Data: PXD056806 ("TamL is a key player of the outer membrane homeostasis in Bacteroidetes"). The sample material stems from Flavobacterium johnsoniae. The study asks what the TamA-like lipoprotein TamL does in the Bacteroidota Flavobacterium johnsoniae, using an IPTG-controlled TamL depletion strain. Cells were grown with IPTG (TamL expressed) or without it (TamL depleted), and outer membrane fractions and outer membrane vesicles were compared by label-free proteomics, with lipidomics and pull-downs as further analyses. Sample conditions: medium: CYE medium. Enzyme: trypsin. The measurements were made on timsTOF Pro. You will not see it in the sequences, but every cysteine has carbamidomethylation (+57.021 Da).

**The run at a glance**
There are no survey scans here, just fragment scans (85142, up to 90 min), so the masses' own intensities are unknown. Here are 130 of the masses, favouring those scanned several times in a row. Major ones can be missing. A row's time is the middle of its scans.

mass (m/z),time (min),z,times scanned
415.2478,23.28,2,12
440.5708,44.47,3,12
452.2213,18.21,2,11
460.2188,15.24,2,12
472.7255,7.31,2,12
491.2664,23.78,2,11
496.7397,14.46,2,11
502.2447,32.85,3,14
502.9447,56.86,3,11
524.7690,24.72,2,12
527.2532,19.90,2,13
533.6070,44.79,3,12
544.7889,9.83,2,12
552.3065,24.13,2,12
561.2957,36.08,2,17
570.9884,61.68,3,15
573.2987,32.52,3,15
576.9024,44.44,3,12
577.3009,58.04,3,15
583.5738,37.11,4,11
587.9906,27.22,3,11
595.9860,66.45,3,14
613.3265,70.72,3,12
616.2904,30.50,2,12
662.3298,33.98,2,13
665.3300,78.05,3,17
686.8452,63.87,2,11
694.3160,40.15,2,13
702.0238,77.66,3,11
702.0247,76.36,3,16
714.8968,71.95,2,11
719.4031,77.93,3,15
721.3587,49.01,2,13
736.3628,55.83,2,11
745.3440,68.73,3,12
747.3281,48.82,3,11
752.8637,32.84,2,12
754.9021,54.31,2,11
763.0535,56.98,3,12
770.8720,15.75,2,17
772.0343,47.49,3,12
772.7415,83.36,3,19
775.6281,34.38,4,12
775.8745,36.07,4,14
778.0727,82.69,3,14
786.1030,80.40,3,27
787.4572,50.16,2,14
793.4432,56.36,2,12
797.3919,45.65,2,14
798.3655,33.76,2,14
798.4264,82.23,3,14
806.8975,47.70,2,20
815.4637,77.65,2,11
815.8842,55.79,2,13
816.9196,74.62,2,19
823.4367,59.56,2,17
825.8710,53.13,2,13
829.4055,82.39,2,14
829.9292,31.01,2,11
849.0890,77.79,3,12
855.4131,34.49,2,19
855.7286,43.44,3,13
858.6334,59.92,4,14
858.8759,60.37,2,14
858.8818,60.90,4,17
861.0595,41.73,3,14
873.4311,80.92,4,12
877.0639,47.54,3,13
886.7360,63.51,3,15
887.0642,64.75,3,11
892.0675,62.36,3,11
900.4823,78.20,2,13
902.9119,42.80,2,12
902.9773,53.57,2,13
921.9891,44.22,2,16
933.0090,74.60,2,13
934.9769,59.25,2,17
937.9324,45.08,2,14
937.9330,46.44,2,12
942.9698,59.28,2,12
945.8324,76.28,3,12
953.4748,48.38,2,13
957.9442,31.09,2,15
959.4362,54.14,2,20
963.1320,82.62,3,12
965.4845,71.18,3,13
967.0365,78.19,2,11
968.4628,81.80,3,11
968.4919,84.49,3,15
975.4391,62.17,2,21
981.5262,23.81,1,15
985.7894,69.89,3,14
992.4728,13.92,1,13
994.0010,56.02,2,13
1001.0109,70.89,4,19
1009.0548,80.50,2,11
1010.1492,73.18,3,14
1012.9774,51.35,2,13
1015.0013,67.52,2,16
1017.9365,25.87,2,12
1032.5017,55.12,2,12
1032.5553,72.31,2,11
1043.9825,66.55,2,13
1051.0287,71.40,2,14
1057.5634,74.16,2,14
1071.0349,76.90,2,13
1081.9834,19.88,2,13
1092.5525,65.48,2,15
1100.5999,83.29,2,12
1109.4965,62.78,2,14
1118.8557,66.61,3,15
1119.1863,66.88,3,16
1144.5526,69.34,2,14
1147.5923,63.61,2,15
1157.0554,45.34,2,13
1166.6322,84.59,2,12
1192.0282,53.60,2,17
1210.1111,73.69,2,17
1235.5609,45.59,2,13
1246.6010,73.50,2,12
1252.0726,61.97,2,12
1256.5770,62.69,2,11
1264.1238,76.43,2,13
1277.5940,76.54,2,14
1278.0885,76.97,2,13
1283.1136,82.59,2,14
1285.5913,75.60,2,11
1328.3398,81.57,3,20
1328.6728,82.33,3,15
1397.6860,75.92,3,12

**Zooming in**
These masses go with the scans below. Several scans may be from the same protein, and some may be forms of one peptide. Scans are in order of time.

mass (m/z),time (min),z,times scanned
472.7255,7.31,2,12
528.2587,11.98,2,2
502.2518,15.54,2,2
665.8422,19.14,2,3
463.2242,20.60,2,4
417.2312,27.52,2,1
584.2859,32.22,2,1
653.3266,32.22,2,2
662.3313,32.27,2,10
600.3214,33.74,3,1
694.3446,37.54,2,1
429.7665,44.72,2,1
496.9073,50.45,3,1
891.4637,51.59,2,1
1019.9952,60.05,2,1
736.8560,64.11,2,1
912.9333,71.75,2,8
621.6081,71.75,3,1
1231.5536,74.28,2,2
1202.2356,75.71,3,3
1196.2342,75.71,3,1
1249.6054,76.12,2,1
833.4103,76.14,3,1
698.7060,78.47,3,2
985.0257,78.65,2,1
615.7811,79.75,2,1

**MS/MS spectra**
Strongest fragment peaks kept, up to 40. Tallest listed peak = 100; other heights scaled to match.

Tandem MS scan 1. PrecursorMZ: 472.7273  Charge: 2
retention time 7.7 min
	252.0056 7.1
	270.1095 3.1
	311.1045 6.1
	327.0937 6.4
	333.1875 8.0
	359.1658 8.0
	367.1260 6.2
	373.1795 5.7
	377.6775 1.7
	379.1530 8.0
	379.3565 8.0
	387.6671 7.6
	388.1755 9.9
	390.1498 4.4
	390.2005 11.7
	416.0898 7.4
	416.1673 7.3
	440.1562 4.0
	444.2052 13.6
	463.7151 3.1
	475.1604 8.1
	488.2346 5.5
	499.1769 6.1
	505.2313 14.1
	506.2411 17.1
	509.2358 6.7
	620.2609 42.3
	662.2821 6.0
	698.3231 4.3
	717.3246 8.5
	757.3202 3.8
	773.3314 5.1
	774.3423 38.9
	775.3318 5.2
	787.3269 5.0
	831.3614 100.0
Fragment assignments: y3 = 333.1875 | y5 = 505.2313 | y6 = 620.2609 | y7 = 717.3246 | y7^2+ = 359.1658 | y8 = 774.3423 | y8^2+ = 387.6671 | y9 = 831.3614 | y4-NH3 = 373.1795 | y8-NH3 = 757.3202 | y8-NH3^2+ = 379.1530 | p-H2O^2+ = 463.7151 | int(GPD) = 270.1095
Possible peptides:
#1 LGGPDN[+0.9840]GGTR (95%)
From: RagB/SusD domain protein (Fjoh_4558, A5FB66)

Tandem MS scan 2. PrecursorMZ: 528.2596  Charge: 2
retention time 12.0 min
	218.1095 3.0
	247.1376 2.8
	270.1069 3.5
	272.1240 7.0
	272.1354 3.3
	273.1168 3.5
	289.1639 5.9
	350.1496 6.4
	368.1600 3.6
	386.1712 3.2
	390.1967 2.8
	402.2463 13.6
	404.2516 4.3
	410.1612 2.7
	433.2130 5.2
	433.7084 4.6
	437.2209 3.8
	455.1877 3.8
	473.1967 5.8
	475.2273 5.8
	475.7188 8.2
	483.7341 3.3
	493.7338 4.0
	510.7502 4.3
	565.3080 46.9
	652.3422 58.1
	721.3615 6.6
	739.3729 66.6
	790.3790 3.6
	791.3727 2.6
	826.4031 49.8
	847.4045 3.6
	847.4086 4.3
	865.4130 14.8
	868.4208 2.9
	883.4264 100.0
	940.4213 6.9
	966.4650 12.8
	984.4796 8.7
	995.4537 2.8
Fragment assignments: y2 = 289.1639 | y3 = 402.2463 | y4 = 565.3080 | y5 = 652.3422 | y6 = 739.3729 | y7 = 826.4031 | y8 = 883.4264 | y9 = 984.4796 | y2-NH3 = 272.1354 | y6-H2O = 721.3615 | y8-H2O = 865.4130 | y8-H2O^2+ = 433.2130 | y8-NH3^2+ = 433.7084 | y9-H2O = 966.4650 | y9-H2O^2+ = 483.7341 | b5-H2O = 386.1712 | b6-H2O = 473.1967
Possible peptides:
#1 ATGSSSYINR (99%)
From: Biosynthetic peptidoglycan transglycosylase (mtgA, A0A1M5TH98)

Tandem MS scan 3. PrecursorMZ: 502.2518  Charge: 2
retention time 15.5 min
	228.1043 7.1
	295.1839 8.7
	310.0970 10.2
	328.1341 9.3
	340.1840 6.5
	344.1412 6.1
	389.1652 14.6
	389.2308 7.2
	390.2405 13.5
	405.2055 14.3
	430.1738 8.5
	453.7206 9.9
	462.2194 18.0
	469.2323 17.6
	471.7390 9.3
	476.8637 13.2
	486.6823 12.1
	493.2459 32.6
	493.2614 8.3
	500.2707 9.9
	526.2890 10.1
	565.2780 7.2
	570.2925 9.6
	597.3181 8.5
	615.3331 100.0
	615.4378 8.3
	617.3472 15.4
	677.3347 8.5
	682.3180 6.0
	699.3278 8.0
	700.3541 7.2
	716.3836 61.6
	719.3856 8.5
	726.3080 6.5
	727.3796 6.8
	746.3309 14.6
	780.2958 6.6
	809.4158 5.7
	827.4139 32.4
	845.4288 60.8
Fragment assignments: y5 = 615.3331 | y6 = 716.3836 | y7 = 845.4288 | b4 = 389.1652 | y4-H2O = 500.2707 | y5-H2O = 597.3181 | y7-H2O = 827.4139 | p-H2O^2+ = 493.2459 | int(PEI) = 340.1840 | int(PEIE) = 469.2323
Possible peptides:
#1 GTETPEIEK (90%)
From: 5'-Nucleotidase domain protein (Fjoh_3472, A5FE84)

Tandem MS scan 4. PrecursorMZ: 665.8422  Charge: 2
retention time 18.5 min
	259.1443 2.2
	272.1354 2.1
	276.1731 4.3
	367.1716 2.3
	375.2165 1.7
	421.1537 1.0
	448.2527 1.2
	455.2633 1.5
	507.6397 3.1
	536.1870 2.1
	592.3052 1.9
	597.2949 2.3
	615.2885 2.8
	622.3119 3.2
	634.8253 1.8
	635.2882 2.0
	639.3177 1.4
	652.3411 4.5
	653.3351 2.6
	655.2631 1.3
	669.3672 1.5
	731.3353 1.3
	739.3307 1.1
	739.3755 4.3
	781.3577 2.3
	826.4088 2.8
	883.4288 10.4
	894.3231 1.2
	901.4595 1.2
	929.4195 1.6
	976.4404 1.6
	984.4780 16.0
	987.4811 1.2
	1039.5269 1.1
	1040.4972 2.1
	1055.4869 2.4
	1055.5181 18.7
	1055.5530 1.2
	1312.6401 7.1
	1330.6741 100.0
Compared with scan 2, the neutral mass is about 275.17 Da heavier. The peaks in common include that scan's y5, y6, y7, y8 and y9.
Fragment assignments: y5 = 652.3411 | y6 = 739.3755 | y7 = 826.4088 | y8 = 883.4288 | y9 = 984.4780 | y10 = 1055.5181 | b2 = 276.1731 | b4 = 448.2527 | b6 = 592.3052 | b9 = 929.4195 | y2-NH3 = 272.1354 | b2-NH3 = 259.1443 | p = 1330.6741
Possible peptides:
#1 FKATGSSSYINR (99%)
From: Biosynthetic peptidoglycan transglycosylase (mtgA, A0A1M5TH98)

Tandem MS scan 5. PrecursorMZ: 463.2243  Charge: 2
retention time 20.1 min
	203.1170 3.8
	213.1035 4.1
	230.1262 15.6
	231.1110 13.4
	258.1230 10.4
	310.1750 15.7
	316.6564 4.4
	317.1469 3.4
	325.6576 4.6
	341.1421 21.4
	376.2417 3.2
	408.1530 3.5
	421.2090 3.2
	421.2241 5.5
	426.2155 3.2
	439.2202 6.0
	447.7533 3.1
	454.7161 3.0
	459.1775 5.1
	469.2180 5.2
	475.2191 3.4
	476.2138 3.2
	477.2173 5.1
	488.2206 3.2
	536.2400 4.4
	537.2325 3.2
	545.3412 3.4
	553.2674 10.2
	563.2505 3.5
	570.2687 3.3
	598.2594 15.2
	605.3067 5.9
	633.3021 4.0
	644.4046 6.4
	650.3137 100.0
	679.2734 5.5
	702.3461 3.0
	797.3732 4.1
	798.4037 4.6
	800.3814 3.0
Fragment assignments: y2 = 310.1750 | y3 = 439.2202 | y4 = 553.2674 | y5 = 650.3137 | y5^2+ = 325.6576 | y6 = 797.3732 | y3-H2O = 421.2090 | y4-NH3 = 536.2400 | y5-H2O^2+ = 316.6564 | y5-NH3^2+ = 317.1469 | b2-H2O = 258.1230 | b4-H2O = 469.2180 | b5-H2O = 598.2594 | p-NH3^2+ = 454.7161 | int(PNE) = 341.1421
Possible peptides:
#1 QFPNEYK (99%)
From: RagB/SusD domain protein (Fjoh_4558, A5FB66)

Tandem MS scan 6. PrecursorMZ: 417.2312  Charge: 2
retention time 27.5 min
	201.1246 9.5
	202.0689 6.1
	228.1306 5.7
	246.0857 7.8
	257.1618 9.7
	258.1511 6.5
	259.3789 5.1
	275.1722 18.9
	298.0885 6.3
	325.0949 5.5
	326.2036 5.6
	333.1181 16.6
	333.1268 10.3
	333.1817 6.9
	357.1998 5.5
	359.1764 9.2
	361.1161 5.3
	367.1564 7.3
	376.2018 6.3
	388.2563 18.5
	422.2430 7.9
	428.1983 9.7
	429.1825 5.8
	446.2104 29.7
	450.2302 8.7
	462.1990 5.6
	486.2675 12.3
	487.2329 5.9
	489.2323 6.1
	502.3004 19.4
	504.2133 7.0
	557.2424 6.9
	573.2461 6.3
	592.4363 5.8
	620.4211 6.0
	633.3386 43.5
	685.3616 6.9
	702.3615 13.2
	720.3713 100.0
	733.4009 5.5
Fragment assignments: y2 = 275.1722 | y3 = 388.2563 | y4 = 502.3004 | y5 = 633.3386 | y6 = 720.3713 | b2 = 201.1246 | b4 = 446.2104 | y2-H2O = 257.1618 | y6-H2O = 702.3615 | b4-H2O = 428.1983 | b4-NH3 = 429.1825 | int(MNL) = 359.1764 | int(MNLQ) = 487.2329
Possible peptides:
#1 ISMNLQK (99%)
From: Biosynthetic peptidoglycan transglycosylase (mtgA, A0A1M5TH98)

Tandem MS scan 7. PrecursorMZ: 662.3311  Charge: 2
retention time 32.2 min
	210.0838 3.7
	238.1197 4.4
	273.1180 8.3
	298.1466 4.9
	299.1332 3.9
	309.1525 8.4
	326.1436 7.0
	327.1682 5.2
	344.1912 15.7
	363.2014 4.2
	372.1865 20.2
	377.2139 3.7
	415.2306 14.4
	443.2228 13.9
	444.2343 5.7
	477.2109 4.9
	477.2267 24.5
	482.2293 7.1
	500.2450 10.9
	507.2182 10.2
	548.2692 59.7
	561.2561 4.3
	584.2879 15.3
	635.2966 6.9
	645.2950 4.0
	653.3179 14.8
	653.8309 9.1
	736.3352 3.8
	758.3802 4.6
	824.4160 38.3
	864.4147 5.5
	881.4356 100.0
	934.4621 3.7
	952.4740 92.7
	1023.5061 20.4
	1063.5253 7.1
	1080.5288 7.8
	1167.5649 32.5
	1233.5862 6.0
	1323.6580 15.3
Fragment assignments: y4 = 477.2267 | y5 = 548.2692 | y7 = 824.4160 | y8 = 881.4356 | y9 = 952.4740 | y10 = 1023.5061 | y11 = 1080.5288 | y12 = 1167.5649 | y12^2+ = 584.2879 | b5 = 372.1865 | b6 = 443.2228 | b7 = 500.2450 | y3-H2O = 344.1912 | y8-NH3 = 864.4147 | y9-H2O = 934.4621 | b7-H2O = 482.2293 | b8-H2O = 645.2950 | b9-H2O = 758.3802 | a6 = 415.2306 | p-H2O^2+ = 653.3179 | p = 1323.6580
Possible peptides:
#1 GVSGAAGYIADNTK (99%)
From: RagB/SusD domain protein (Fjoh_4558, A5FB66)

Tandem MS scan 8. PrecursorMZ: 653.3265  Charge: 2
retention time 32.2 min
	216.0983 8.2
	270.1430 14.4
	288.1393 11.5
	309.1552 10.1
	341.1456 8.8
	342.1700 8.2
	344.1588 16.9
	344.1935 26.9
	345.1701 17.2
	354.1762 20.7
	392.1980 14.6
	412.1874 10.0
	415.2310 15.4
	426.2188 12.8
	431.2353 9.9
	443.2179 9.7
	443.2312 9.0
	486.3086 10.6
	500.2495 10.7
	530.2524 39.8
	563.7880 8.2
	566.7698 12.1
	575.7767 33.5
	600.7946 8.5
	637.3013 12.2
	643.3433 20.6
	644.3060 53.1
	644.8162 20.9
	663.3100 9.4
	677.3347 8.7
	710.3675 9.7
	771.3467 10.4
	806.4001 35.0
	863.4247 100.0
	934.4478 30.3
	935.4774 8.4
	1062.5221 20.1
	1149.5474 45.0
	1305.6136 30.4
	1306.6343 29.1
Compared with scan 7, this peptide measures about 18.01 Da lighter. Shared peaks include that scan's b6 and b7. Moved by the same mass: that scan's y5 to 530.2524, y7 to 806.4001, y8 to 863.4247, y9 to 934.4478, y11 to 1062.5221.
Fragment assignments: y3 = 344.1935 | y5 = 530.2524 | y6 = 643.3433 | y7 = 806.4001 | y8 = 863.4247 | y9 = 934.4478 | y11 = 1062.5221 | y12 = 1149.5474 | b6 = 443.2312 | b7 = 500.2495 | b8 = 663.3100 | y12-NH3^2+ = 566.7698 | b5-H2O = 354.1762 | a6 = 415.2310 | p-NH3^2+ = 644.8162 | int(SGA) = 216.0983
Possible peptides:
#1 GVSGAAGYIADNT[-18.0106]K (80%)
#2 GVSGAAGYIAD[-18.0106]NTK (5%)
From: RagB/SusD domain protein (Fjoh_4558, A5FB66)

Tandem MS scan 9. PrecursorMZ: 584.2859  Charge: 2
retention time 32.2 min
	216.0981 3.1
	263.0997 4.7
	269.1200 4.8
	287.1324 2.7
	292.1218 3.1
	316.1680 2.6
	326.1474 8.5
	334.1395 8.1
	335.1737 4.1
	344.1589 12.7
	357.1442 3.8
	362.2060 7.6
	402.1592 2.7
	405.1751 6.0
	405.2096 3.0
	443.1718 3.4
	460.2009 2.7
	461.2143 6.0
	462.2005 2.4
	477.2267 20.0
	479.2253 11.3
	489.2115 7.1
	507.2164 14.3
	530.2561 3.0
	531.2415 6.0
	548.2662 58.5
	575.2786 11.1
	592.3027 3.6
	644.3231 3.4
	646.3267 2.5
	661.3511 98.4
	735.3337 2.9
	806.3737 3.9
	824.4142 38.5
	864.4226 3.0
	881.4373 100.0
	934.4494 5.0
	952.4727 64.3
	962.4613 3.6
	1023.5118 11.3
Relative to scan 7, the neutral mass is about 156.09 Da lighter. Recurring here: scan 7's y4, y5, y7, y8, y9 and y10. Shifted by that mass: scan 7's b5 to 216.0981 (b3 here), b6 to 287.1324 (b4 here), b7 to 344.1589 (b5 here).
Fragment assignments: y3 = 362.2060 | y4 = 477.2267 | y5 = 548.2662 | y6 = 661.3511 | y7 = 824.4142 | y8 = 881.4373 | y9 = 952.4727 | y10 = 1023.5118 | b3 = 216.0981 | b4 = 287.1324 | b5 = 344.1589 | b6 = 507.2164 | b9 = 806.3737 | y4-NH3 = 460.2009 | y5-H2O = 530.2561 | y5-NH3 = 531.2415 | y6-NH3 = 644.3231 | b4-H2O = 269.1200 | b5-H2O = 326.1474 | b6-H2O = 489.2115 | a6 = 479.2253 | p-H2O^2+ = 575.2786 | int(ADNT) = 402.1592 | int(AGYI) = 405.2096
Possible peptides:
#1 SGAAGYIADNTK (99%)
From: RagB/SusD domain protein (Fjoh_4558, A5FB66)

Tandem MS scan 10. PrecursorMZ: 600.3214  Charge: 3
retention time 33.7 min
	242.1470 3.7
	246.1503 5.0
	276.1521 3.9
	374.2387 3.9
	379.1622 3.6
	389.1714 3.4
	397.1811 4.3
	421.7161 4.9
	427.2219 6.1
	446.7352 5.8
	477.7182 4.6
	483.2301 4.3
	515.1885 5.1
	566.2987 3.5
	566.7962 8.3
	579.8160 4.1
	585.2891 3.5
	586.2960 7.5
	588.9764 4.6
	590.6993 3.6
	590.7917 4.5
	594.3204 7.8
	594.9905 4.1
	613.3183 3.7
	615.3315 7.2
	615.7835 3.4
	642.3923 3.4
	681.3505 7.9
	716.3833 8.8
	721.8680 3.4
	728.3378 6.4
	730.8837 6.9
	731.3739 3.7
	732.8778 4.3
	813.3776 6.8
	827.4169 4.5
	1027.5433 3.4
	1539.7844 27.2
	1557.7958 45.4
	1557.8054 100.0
Fragment assignments: y2 = 276.1521 | y5 = 615.3315 | y6 = 716.3833 | y10^2+ = 566.2987 | y12^2+ = 681.3505 | y13^2+ = 730.8837 | y14 = 1557.8054 | b2 = 242.1470 | y7-H2O = 827.4169 | y13-H2O^2+ = 721.8680 | y14-H2O = 1539.7844 | p-H2O^3+ = 594.3204 | int(PVTE) = 427.2219
Possible peptides:
#1 QIPVTEKGTETPEIEK (90%)
From: 5'-Nucleotidase domain protein (Fjoh_3472, A5FE84)

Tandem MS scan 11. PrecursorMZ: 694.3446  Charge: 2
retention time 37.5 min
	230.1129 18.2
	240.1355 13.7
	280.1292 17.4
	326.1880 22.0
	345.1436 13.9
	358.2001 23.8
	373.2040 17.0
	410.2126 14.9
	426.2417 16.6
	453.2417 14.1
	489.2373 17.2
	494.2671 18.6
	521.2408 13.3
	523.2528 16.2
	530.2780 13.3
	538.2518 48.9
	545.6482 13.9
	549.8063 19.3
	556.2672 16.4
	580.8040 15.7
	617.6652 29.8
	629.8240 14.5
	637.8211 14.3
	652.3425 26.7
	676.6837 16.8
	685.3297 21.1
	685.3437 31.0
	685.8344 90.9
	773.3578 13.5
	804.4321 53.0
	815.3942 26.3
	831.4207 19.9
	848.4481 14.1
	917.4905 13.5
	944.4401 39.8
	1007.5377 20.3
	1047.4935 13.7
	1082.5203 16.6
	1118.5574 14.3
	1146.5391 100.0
Fragment assignments: y4 = 494.2671 | y6 = 652.3425 | y7 = 815.3942 | y8 = 944.4401 | y9^2+ = 523.2528 | y10 = 1146.5391 | b4-H2O = 426.2417 | b5-NH3 = 556.2672 | p-H2O^2+ = 685.3437 | p-NH3^2+ = 685.8344
Possible peptides:
#1 QITTEYSALM[+15.9949]SK (99%)
From: 4-hydroxyphenylpyruvate dioxygenase (Fjoh_0729, A5FM06)

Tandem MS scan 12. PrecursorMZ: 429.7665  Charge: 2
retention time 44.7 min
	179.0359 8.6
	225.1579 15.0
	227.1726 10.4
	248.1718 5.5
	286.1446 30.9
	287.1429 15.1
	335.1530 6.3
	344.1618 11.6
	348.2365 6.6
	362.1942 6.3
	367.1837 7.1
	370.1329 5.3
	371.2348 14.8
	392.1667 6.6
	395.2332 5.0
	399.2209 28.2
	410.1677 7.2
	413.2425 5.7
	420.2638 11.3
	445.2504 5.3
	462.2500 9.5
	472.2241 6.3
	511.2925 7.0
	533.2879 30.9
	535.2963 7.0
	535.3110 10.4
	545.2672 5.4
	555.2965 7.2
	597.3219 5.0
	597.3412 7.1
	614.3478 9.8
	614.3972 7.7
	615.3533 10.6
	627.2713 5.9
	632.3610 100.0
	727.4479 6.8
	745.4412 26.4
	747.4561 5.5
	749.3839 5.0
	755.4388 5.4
Fragment assignments: y4 = 462.2500 | y5 = 533.2879 | y6 = 632.3610 | y7 = 745.4412 | b2 = 227.1726 | y6-H2O = 614.3478 | int(IVAD) = 399.2209
Possible peptides:
#1 LIVADLKS (95%)
From: Lipid-A-disaccharide synthase (SAMN05444388_101514, A0A1M6QS95)

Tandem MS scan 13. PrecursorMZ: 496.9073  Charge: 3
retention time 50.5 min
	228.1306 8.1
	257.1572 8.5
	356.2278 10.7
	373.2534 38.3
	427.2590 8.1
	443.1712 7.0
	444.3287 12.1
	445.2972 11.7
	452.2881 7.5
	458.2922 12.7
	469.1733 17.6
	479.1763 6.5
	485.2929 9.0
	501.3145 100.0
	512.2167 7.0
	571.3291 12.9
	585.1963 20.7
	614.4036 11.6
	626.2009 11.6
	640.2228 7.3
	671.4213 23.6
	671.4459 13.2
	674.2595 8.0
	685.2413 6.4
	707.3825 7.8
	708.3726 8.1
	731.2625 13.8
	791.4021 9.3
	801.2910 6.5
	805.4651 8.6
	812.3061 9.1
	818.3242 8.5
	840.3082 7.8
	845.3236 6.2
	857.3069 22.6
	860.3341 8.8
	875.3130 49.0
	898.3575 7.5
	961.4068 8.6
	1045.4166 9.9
Fragment assignments: y3 = 373.2534 | y5 = 501.3145 | y6 = 614.4036 | y7 = 671.4213 | b4 = 469.1733 | b6 = 731.2625 | b8 = 875.3130 | b10 = 1045.4166 | y2-NH3 = 257.1572 | y3-NH3 = 356.2278 | y4-NH3 = 427.2590 | b8-H2O = 857.3069 | int(Q[+0.9840]DFS) = 479.1763
Possible peptides:
#1 SDHQ[+0.9840]DFSGIGAVVR (95%)
From: RagB/SusD domain protein (Fjoh_4558, A5FB66)

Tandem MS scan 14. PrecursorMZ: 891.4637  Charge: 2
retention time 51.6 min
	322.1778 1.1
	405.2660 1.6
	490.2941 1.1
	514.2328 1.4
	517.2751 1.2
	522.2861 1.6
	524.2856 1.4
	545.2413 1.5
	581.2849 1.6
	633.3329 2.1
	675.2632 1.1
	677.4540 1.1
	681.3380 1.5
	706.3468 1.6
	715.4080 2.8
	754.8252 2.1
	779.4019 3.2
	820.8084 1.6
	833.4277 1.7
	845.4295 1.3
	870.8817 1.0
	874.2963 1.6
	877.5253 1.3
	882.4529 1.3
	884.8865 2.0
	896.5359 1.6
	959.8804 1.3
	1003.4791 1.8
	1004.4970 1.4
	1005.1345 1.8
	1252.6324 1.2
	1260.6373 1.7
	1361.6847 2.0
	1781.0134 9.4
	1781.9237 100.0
Fragment assignments: y7 = 845.4295 | y9 = 1003.4791 | y11 = 1260.6373 | y12 = 1361.6847 | y12^2+ = 681.3380 | y14^2+ = 779.4019 | b3 = 322.1778 | b5 = 522.2861 | b6-H2O = 633.3329 | p-H2O^2+ = 882.4529 | p = 1781.9237
Possible peptides:
#1 [-17.0265]-QIPVTEKGTETPEIEK (90%)
From: 5'-Nucleotidase domain protein (Fjoh_3472, A5FE84)

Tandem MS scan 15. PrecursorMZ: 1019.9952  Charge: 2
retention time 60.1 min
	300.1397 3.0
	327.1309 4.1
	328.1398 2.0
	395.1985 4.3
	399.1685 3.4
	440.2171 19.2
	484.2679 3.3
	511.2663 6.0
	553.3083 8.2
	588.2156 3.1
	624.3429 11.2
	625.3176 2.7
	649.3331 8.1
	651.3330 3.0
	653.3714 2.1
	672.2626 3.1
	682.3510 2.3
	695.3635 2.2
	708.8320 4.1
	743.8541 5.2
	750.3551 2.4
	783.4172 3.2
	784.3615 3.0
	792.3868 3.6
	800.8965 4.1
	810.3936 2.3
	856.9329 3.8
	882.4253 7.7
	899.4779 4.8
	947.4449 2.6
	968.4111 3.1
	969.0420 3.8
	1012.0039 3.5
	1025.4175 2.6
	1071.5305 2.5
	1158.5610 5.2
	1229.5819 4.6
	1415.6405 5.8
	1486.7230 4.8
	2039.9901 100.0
Fragment assignments: y6 = 649.3331 | y8 = 899.4779 | y10 = 1071.5305 | y11 = 1158.5610 | y12 = 1229.5819 | y14 = 1415.6405 | y15 = 1486.7230 | y15^2+ = 743.8541 | y17^2+ = 856.9329 | b2 = 327.1309 | b3 = 440.2171 | b4 = 553.3083 | b5 = 624.3429 | b7 = 810.3936 | b7-H2O = 792.3868
Possible peptides:
#1 YYIIAGEASGDLHGSNLMK (99%)
From: Lipid-A-disaccharide synthase (SAMN05444388_101514, A0A1M6QS95)

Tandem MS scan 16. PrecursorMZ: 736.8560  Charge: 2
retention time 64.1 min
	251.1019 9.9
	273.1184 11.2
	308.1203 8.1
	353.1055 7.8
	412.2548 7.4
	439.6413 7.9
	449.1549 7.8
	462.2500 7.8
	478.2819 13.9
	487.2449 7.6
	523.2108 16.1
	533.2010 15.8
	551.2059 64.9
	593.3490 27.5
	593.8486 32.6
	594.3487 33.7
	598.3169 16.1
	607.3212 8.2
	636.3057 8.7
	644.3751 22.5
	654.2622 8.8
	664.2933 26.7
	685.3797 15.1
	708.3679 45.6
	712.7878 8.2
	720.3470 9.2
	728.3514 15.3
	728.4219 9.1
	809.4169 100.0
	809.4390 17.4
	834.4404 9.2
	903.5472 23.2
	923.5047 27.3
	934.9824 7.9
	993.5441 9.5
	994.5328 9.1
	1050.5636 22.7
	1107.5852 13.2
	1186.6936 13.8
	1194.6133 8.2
Fragment assignments: y4 = 478.2819 | y5 = 607.3212 | y6 = 708.3679 | y7 = 809.4169 | y9 = 993.5441 | y10 = 1050.5636 | y11 = 1107.5852 | y12 = 1194.6133 | b6 = 551.2059 | b7 = 664.2933 | b6-H2O = 533.2010 | a2 = 251.1019 | p-NH3^2+ = 728.3514 | int(SGGA) = 273.1184
Possible peptides:
#1 N[+0.9840]YSGGAITTEFGVR (98%)
From: RagB/SusD domain protein (Fjoh_4558, A5FB66)

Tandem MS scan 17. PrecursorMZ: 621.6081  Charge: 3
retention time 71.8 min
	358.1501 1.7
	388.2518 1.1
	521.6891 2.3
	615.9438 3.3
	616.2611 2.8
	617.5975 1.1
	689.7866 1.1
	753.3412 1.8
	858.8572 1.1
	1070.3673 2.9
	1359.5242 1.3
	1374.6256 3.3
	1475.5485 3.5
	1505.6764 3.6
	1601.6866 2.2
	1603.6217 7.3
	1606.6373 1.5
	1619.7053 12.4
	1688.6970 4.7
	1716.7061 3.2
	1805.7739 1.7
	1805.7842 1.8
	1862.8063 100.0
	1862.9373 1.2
Fragment assignments: y4 = 388.2518 | y13 = 1374.6256 | y14 = 1505.6764 | y14^2+ = 753.3412 | y15 = 1619.7053 | y16 = 1805.7842 | b3 = 358.1501 | b10 = 1070.3673 | b13 = 1475.5485 | b15 = 1603.6217 | b16 = 1716.7061 | y15-H2O = 1601.6866 | a16 = 1688.6970 | p = 1862.8063
Possible peptides:
#1 GWNMGGTAQELYEAGIK and a calcium ion in place of two protons (+37.947 Da), position not fixed by the fragments (90%)
From: RagB/SusD domain protein (Fjoh_4558, A5FB66)

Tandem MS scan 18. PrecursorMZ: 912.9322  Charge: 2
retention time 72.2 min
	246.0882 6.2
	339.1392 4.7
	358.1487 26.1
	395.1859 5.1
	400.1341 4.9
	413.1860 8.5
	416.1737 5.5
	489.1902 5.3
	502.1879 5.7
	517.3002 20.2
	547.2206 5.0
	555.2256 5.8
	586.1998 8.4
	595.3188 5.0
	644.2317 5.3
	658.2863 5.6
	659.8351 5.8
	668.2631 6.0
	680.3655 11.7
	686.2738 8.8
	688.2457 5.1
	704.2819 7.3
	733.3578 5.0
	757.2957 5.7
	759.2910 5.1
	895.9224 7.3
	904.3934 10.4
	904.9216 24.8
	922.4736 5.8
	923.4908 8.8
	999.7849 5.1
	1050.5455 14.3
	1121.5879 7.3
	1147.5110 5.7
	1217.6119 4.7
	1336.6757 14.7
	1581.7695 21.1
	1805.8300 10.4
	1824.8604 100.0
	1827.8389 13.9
Relative to scan 17, the neutral mass is about 37.95 Da lighter. Shared peaks include that scan's b3. Shifted by that mass: scan 17's y13 to 1336.6757, y15 to 1581.7695.
Fragment assignments: y5 = 517.3002 | y6 = 680.3655 | y8 = 922.4736 | y9 = 1050.5455 | y10 = 1121.5879 | y13 = 1336.6757 | y15 = 1581.7695 | b3 = 358.1487 | b4 = 489.1902 | b7 = 704.2819 | y13-H2O^2+ = 659.8351 | b6-NH3 = 586.1998 | b7-H2O = 686.2738 | b8-H2O = 757.2957 | p = 1824.8604
Possible peptides:
#1 GWNMGGTAQELYEAGIK (99%)
From: RagB/SusD domain protein (Fjoh_4558, A5FB66)

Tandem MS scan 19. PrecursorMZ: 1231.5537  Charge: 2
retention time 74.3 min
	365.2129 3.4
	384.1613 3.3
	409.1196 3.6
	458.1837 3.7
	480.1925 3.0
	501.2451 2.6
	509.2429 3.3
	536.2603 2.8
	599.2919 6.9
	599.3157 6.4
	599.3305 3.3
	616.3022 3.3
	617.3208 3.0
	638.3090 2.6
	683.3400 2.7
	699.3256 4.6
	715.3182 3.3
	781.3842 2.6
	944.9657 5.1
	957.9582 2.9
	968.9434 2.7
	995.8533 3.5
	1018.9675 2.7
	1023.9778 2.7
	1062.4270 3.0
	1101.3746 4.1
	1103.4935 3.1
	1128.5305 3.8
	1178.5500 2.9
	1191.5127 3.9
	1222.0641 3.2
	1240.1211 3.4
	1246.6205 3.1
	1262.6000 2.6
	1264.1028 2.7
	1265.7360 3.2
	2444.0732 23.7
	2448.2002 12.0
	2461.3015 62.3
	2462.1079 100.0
Fragment assignments: y3 = 365.2129 | y5 = 599.3157 | b6 = 699.3256 | b4-H2O = 509.2429 | p = 2462.1079
Possible peptides:
#1 TYYVATNDYLANGGDNMSFFAK (60%)
From: 5'-Nucleotidase domain protein (Fjoh_3472, A5FE84), if the peptide is right

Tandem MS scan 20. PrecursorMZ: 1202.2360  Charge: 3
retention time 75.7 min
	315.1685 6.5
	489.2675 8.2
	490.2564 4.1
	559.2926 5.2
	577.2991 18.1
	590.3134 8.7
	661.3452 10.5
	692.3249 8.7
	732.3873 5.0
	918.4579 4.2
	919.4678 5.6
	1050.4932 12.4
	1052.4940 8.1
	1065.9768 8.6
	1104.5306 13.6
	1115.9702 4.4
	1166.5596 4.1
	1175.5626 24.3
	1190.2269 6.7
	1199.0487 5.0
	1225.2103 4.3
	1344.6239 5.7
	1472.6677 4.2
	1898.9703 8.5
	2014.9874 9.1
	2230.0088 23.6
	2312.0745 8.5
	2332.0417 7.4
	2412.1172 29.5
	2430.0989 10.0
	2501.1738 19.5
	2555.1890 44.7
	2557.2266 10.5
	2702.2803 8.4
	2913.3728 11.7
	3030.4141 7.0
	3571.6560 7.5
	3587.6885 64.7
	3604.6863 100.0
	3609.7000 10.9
Fragment assignments: y4 = 489.2675 | y5 = 590.3134 | y6 = 661.3452 | y7 = 732.3873 | y9 = 918.4579 | y10 = 1104.5306 | y11 = 1175.5626 | y18 = 1898.9703 | y24 = 2555.1890 | y25 = 2702.2803 | y27 = 2913.3728 | b4 = 315.1685 | b6 = 577.2991 | b7 = 692.3249 | b10 = 1050.4932 | b21 = 2230.0088 | b23 = 2430.0989 | b24 = 2501.1738 | y22-NH3 = 2312.0745 | b6-H2O = 559.2926 | b23-H2O = 2412.1172 | p = 3604.6863
Possible peptides:
#1 TAAAYVDPNFPENNSDPVNNVTVAWDAAATNEVK (90%)
From: RagB/SusD domain protein (Fjoh_4558, A5FB66)

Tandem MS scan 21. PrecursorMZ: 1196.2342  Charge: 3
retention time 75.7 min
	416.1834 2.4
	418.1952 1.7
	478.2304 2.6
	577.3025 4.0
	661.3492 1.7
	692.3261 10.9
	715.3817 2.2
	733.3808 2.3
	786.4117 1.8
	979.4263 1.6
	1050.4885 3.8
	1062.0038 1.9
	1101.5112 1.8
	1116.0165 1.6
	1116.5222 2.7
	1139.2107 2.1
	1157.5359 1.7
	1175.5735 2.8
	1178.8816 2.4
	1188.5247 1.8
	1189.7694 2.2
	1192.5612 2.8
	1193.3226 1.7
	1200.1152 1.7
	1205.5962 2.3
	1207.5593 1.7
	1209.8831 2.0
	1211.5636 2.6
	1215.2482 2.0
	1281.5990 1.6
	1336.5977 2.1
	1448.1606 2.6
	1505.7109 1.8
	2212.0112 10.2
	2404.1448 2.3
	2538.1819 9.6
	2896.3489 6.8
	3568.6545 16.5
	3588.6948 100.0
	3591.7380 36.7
Fragment assignments: y6 = 661.3492 | y11 = 1175.5735 | y27^2+ = 1448.1606 | y28^2+ = 1505.7109 | b5 = 478.2304 | b6 = 577.3025 | b7 = 692.3261 | b10 = 1050.4885 | b21 = 2212.0112 | y8-NH3 = 786.4117 | y11-H2O = 1157.5359 | y23-H2O^2+ = 1211.5636
Possible peptides:
#1 TAAAYVDPNFPENNS[-18.0106]DPVNNVTVAWDAAATNEVK (10%)
#2 TAAAYVDPNFPENNSDPVNNVT[-18.0106]VAWDAAATNEVK (10%)
#3 TAAAYVDPNFPENNSD[-18.0106]PVNNVTVAWDAAATNEVK (10%)
#4 TAAAYVDPNFPE[-18.0106]NNSDPVNNVTVAWDAAATNEVK (5%)
From: RagB/SusD domain protein (Fjoh_4558, A5FB66), if the peptide is right

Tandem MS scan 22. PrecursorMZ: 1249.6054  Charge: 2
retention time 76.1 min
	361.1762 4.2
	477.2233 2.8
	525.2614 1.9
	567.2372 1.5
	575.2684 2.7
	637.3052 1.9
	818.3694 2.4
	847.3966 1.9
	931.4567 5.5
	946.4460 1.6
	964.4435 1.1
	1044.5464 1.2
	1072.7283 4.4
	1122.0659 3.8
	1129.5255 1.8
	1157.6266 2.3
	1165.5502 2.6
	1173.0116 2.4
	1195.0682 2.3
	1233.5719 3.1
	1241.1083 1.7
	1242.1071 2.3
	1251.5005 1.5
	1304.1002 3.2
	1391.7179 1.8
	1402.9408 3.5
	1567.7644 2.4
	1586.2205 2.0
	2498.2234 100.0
Fragment assignments: y3 = 361.1762 | y5 = 575.2684 | y7 = 818.3694 | y8 = 931.4567 | y9 = 1044.5464 | y10 = 1157.6266 | y12 = 1391.7179 | b15 = 1567.7644 | b8-H2O = 847.3966 | p-NH3^2+ = 1241.1083 | p = 2498.2234
Possible peptides:
#1 GISYSQTQNGAYALILNEVDGER (90%)
From: BFN domain-containing protein (SAMN05444388_101469, A0A1M5GLW6)

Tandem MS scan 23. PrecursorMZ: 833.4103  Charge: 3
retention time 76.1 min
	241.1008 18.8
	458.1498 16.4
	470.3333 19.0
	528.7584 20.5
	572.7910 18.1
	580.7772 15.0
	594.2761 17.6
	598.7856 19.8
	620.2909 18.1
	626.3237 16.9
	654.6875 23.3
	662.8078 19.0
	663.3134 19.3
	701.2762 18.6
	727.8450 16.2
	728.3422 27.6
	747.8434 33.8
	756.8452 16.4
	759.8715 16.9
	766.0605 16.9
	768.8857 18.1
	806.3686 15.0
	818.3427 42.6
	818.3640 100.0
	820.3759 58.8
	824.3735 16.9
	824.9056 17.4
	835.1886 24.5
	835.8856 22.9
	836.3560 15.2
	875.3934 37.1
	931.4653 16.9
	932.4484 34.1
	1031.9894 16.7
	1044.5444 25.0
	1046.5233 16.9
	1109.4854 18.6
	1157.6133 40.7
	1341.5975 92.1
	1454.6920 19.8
The same neutral mass as scan 22, at another charge and at about the same time. The peaks in common include scan 22's y7, y8, y9 and y10.
Fragment assignments: y7 = 818.3640 | y8 = 931.4653 | y9 = 1044.5444 | y10 = 1157.6133 | b13 = 1341.5975 | b14 = 1454.6920
Possible peptides:
#1 GISYSQTQNGAYALILNEVDGER (60%)
From: BFN domain-containing protein (SAMN05444388_101469, A0A1M5GLW6), if the peptide is right

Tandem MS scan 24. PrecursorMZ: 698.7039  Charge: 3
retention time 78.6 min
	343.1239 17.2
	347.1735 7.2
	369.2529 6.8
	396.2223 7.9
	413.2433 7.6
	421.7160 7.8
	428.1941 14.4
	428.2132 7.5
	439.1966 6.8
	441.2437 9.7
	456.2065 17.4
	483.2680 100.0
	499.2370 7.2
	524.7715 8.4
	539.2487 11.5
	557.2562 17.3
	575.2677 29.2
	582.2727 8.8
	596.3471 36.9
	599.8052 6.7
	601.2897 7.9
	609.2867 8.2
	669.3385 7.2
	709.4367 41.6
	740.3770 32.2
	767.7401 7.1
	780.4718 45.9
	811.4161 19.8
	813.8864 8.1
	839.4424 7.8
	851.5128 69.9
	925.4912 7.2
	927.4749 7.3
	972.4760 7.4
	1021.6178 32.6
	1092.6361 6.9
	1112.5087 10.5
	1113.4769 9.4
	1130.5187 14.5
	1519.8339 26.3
Fragment assignments: y4 = 483.2680 | y5 = 596.3471 | y6 = 709.4367 | y7 = 780.4718 | y8 = 851.5128 | y10 = 1021.6178 | y15 = 1519.8339 | b6 = 575.2677 | b12 = 1130.5187 | b4-H2O = 343.1239 | b5-H2O = 456.2065 | b6-H2O = 557.2562 | b12-H2O = 1112.5087 | b12-NH3 = 1113.4769 | int(IAAI) = 369.2529 | int(PMQA) = 428.1941 | int(PMQAA) = 499.2370
Possible peptides:
#1 DASSLTPMQAAGIAAILPNPR (90%)
From: Biosynthetic peptidoglycan transglycosylase (mtgA, A0A1M5TH98)

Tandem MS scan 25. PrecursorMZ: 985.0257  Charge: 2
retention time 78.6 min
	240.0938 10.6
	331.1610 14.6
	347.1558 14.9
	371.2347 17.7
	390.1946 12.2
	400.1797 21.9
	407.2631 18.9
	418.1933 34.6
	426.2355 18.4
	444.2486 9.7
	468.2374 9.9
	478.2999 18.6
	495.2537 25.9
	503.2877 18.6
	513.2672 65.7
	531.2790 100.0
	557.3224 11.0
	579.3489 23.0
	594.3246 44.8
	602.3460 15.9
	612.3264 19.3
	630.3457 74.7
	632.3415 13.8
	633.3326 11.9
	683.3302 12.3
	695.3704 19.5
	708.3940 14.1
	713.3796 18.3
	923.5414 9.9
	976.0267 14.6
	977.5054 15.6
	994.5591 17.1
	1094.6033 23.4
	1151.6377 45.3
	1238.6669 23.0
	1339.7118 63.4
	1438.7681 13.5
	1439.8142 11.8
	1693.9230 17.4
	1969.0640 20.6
Fragment assignments: y3 = 407.2631 | y4 = 478.2999 | y5 = 579.3489 | y6 = 708.3940 | y10 = 1094.6033 | y11 = 1151.6377 | y12 = 1238.6669 | y13 = 1339.7118 | y14 = 1438.7681 | y17 = 1693.9230 | b4 = 347.1558 | b5 = 418.1933 | b6 = 531.2790 | b7 = 630.3457 | b5-H2O = 400.1797 | b6-H2O = 513.2672 | b7-H2O = 612.3264 | b8-H2O = 713.3796 | a7 = 602.3460 | p-H2O^2+ = 976.0267 | int(STAA) = 331.1610
Possible peptides:
#1 SSTAALVTSGTATLETALFK (99%)
From: Lipid-A-disaccharide synthase (SAMN05444388_101514, A0A1M6QS95)

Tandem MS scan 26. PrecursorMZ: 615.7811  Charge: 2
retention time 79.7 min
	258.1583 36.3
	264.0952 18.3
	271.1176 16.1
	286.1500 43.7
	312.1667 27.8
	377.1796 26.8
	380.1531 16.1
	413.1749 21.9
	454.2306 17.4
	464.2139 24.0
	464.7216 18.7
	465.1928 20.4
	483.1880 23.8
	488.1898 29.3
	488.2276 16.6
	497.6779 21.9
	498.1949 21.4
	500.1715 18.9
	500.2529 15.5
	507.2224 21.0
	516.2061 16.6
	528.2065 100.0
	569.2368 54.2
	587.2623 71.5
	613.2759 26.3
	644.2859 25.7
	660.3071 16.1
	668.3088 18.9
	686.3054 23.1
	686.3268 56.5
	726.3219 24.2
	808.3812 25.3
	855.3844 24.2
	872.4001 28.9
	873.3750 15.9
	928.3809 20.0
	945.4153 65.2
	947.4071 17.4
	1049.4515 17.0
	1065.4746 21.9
Fragment assignments: y3 = 377.1796 | y8 = 945.4153 | b2 = 286.1500 | b4 = 587.2623 | b5 = 686.3268 | b9 = 1065.4746 | y5-NH3 = 528.2065 | y8-NH3 = 928.3809 | b3-H2O = 454.2306 | b5-H2O = 668.3088 | a2 = 258.1583 | int(N[-17.0265]APN) = 380.1531 | int(WWD) = 488.1898 | int(WDVN[-17.0265]) = 498.1949
Possible peptides:
#1 VWWDVN[-17.0265]APNF (50%)
From: RagB/SusD domain protein (Fjoh_4558, A5FB66), if the peptide is right

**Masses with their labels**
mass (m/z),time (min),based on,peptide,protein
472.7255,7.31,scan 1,LGGPDN[+0.9840]GGTR,RagB/SusD domain protein (A5FB66)
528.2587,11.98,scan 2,ATGSSSYINR,mtgA
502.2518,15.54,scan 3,GTETPEIEK,5'-Nucleotidase domain protein (A5FE84)
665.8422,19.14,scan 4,FKATGSSSYINR,mtgA
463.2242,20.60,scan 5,QFPNEYK,RagB/SusD domain protein (A5FB66)
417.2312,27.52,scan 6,ISMNLQK,mtgA
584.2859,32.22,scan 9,SGAAGYIADNTK,RagB/SusD domain protein (A5FB66)
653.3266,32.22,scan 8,GVSGAAGYIADNT[-18.0106]K (site uncertain),RagB/SusD domain protein (A5FB66)
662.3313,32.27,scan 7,GVSGAAGYIADNTK,RagB/SusD domain protein (A5FB66)
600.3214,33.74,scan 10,QIPVTEKGTETPEIEK,5'-Nucleotidase domain protein (A5FE84)
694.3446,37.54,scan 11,QITTEYSALM[+15.9949]SK,4-hydroxyphenylpyruvate dioxygenase (A5FM06)
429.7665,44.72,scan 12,LIVADLKS,Lipid-A-disaccharide synthase (A0A1M6QS95)
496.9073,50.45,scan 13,SDHQ[+0.9840]DFSGIGAVVR,RagB/SusD domain protein (A5FB66)
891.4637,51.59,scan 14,[-17.0265]-QIPVTEKGTETPEIEK,5'-Nucleotidase domain protein (A5FE84)
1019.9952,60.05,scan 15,YYIIAGEASGDLHGSNLMK,Lipid-A-disaccharide synthase (A0A1M6QS95)
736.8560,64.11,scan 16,N[+0.9840]YSGGAITTEFGVR,RagB/SusD domain protein (A5FB66)
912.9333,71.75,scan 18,GWNMGGTAQELYEAGIK,RagB/SusD domain protein (A5FB66)
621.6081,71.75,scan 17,"GWNMGGTAQELYEAGIK plus a calcium ion in place of two protons (+37.947 Da), site not determined",RagB/SusD domain protein (A5FB66)
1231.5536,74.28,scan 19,TYYVATNDYLANGGDNMSFFAK (uncertain),"5'-Nucleotidase domain protein (A5FE84), if the peptide is right"
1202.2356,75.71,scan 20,TAAAYVDPNFPENNSDPVNNVTVAWDAAATNEVK,RagB/SusD domain protein (A5FB66)
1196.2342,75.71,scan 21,TAAAYVDPNFPENNS[-18.0106]DPVNNVTVAWDAAATNEVK (only a guess),"RagB/SusD domain protein (A5FB66), if the peptide is right"
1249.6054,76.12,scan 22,GISYSQTQNGAYALILNEVDGER,BFN domain-containing protein (A0A1M5GLW6)
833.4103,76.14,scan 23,GISYSQTQNGAYALILNEVDGER (uncertain),"BFN domain-containing protein (A0A1M5GLW6), if the peptide is right"
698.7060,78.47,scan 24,DASSLTPMQAAGIAAILPNPR,mtgA
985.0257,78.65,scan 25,SSTAALVTSGTATLETALFK,Lipid-A-disaccharide synthase (A0A1M6QS95)
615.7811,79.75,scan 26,VWWDVN[-17.0265]APNF (uncertain),"RagB/SusD domain protein (A5FB66), if the peptide is right"

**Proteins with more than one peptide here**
- Scans 1, 5, 7, 8, 9, 13, 16, 17, 18 and 20: 8 peptides of RagB/SusD domain protein (Fjoh_4558, A5FB66). These scans cover residues 310-316, 328-341, 364-380, 387-434, 471-484 and 507-516 of its 526 residues. Scans 21 and 26 may belong here too.
- Scans 2, 4, 6 and 24: 4 peptides of Biosynthetic peptidoglycan transglycosylase (mtgA, A0A1M5TH98). These scans cover residues 93-99, 205-225 and 227-238 of its 261 residues.
- Scans 3, 10 and 14: 2 peptides of 5'-Nucleotidase domain protein (Fjoh_3472, A5FE84). These scans cover residues 40-55 of its 259 residues. Scan 19 may belong here too.
- Scans 12, 15 and 25: 3 peptides of Lipid-A-disaccharide synthase (SAMN05444388_101514, A0A1M6QS95). These scans cover residues 3-21, 255-274 and 364-371 of its 371 residues.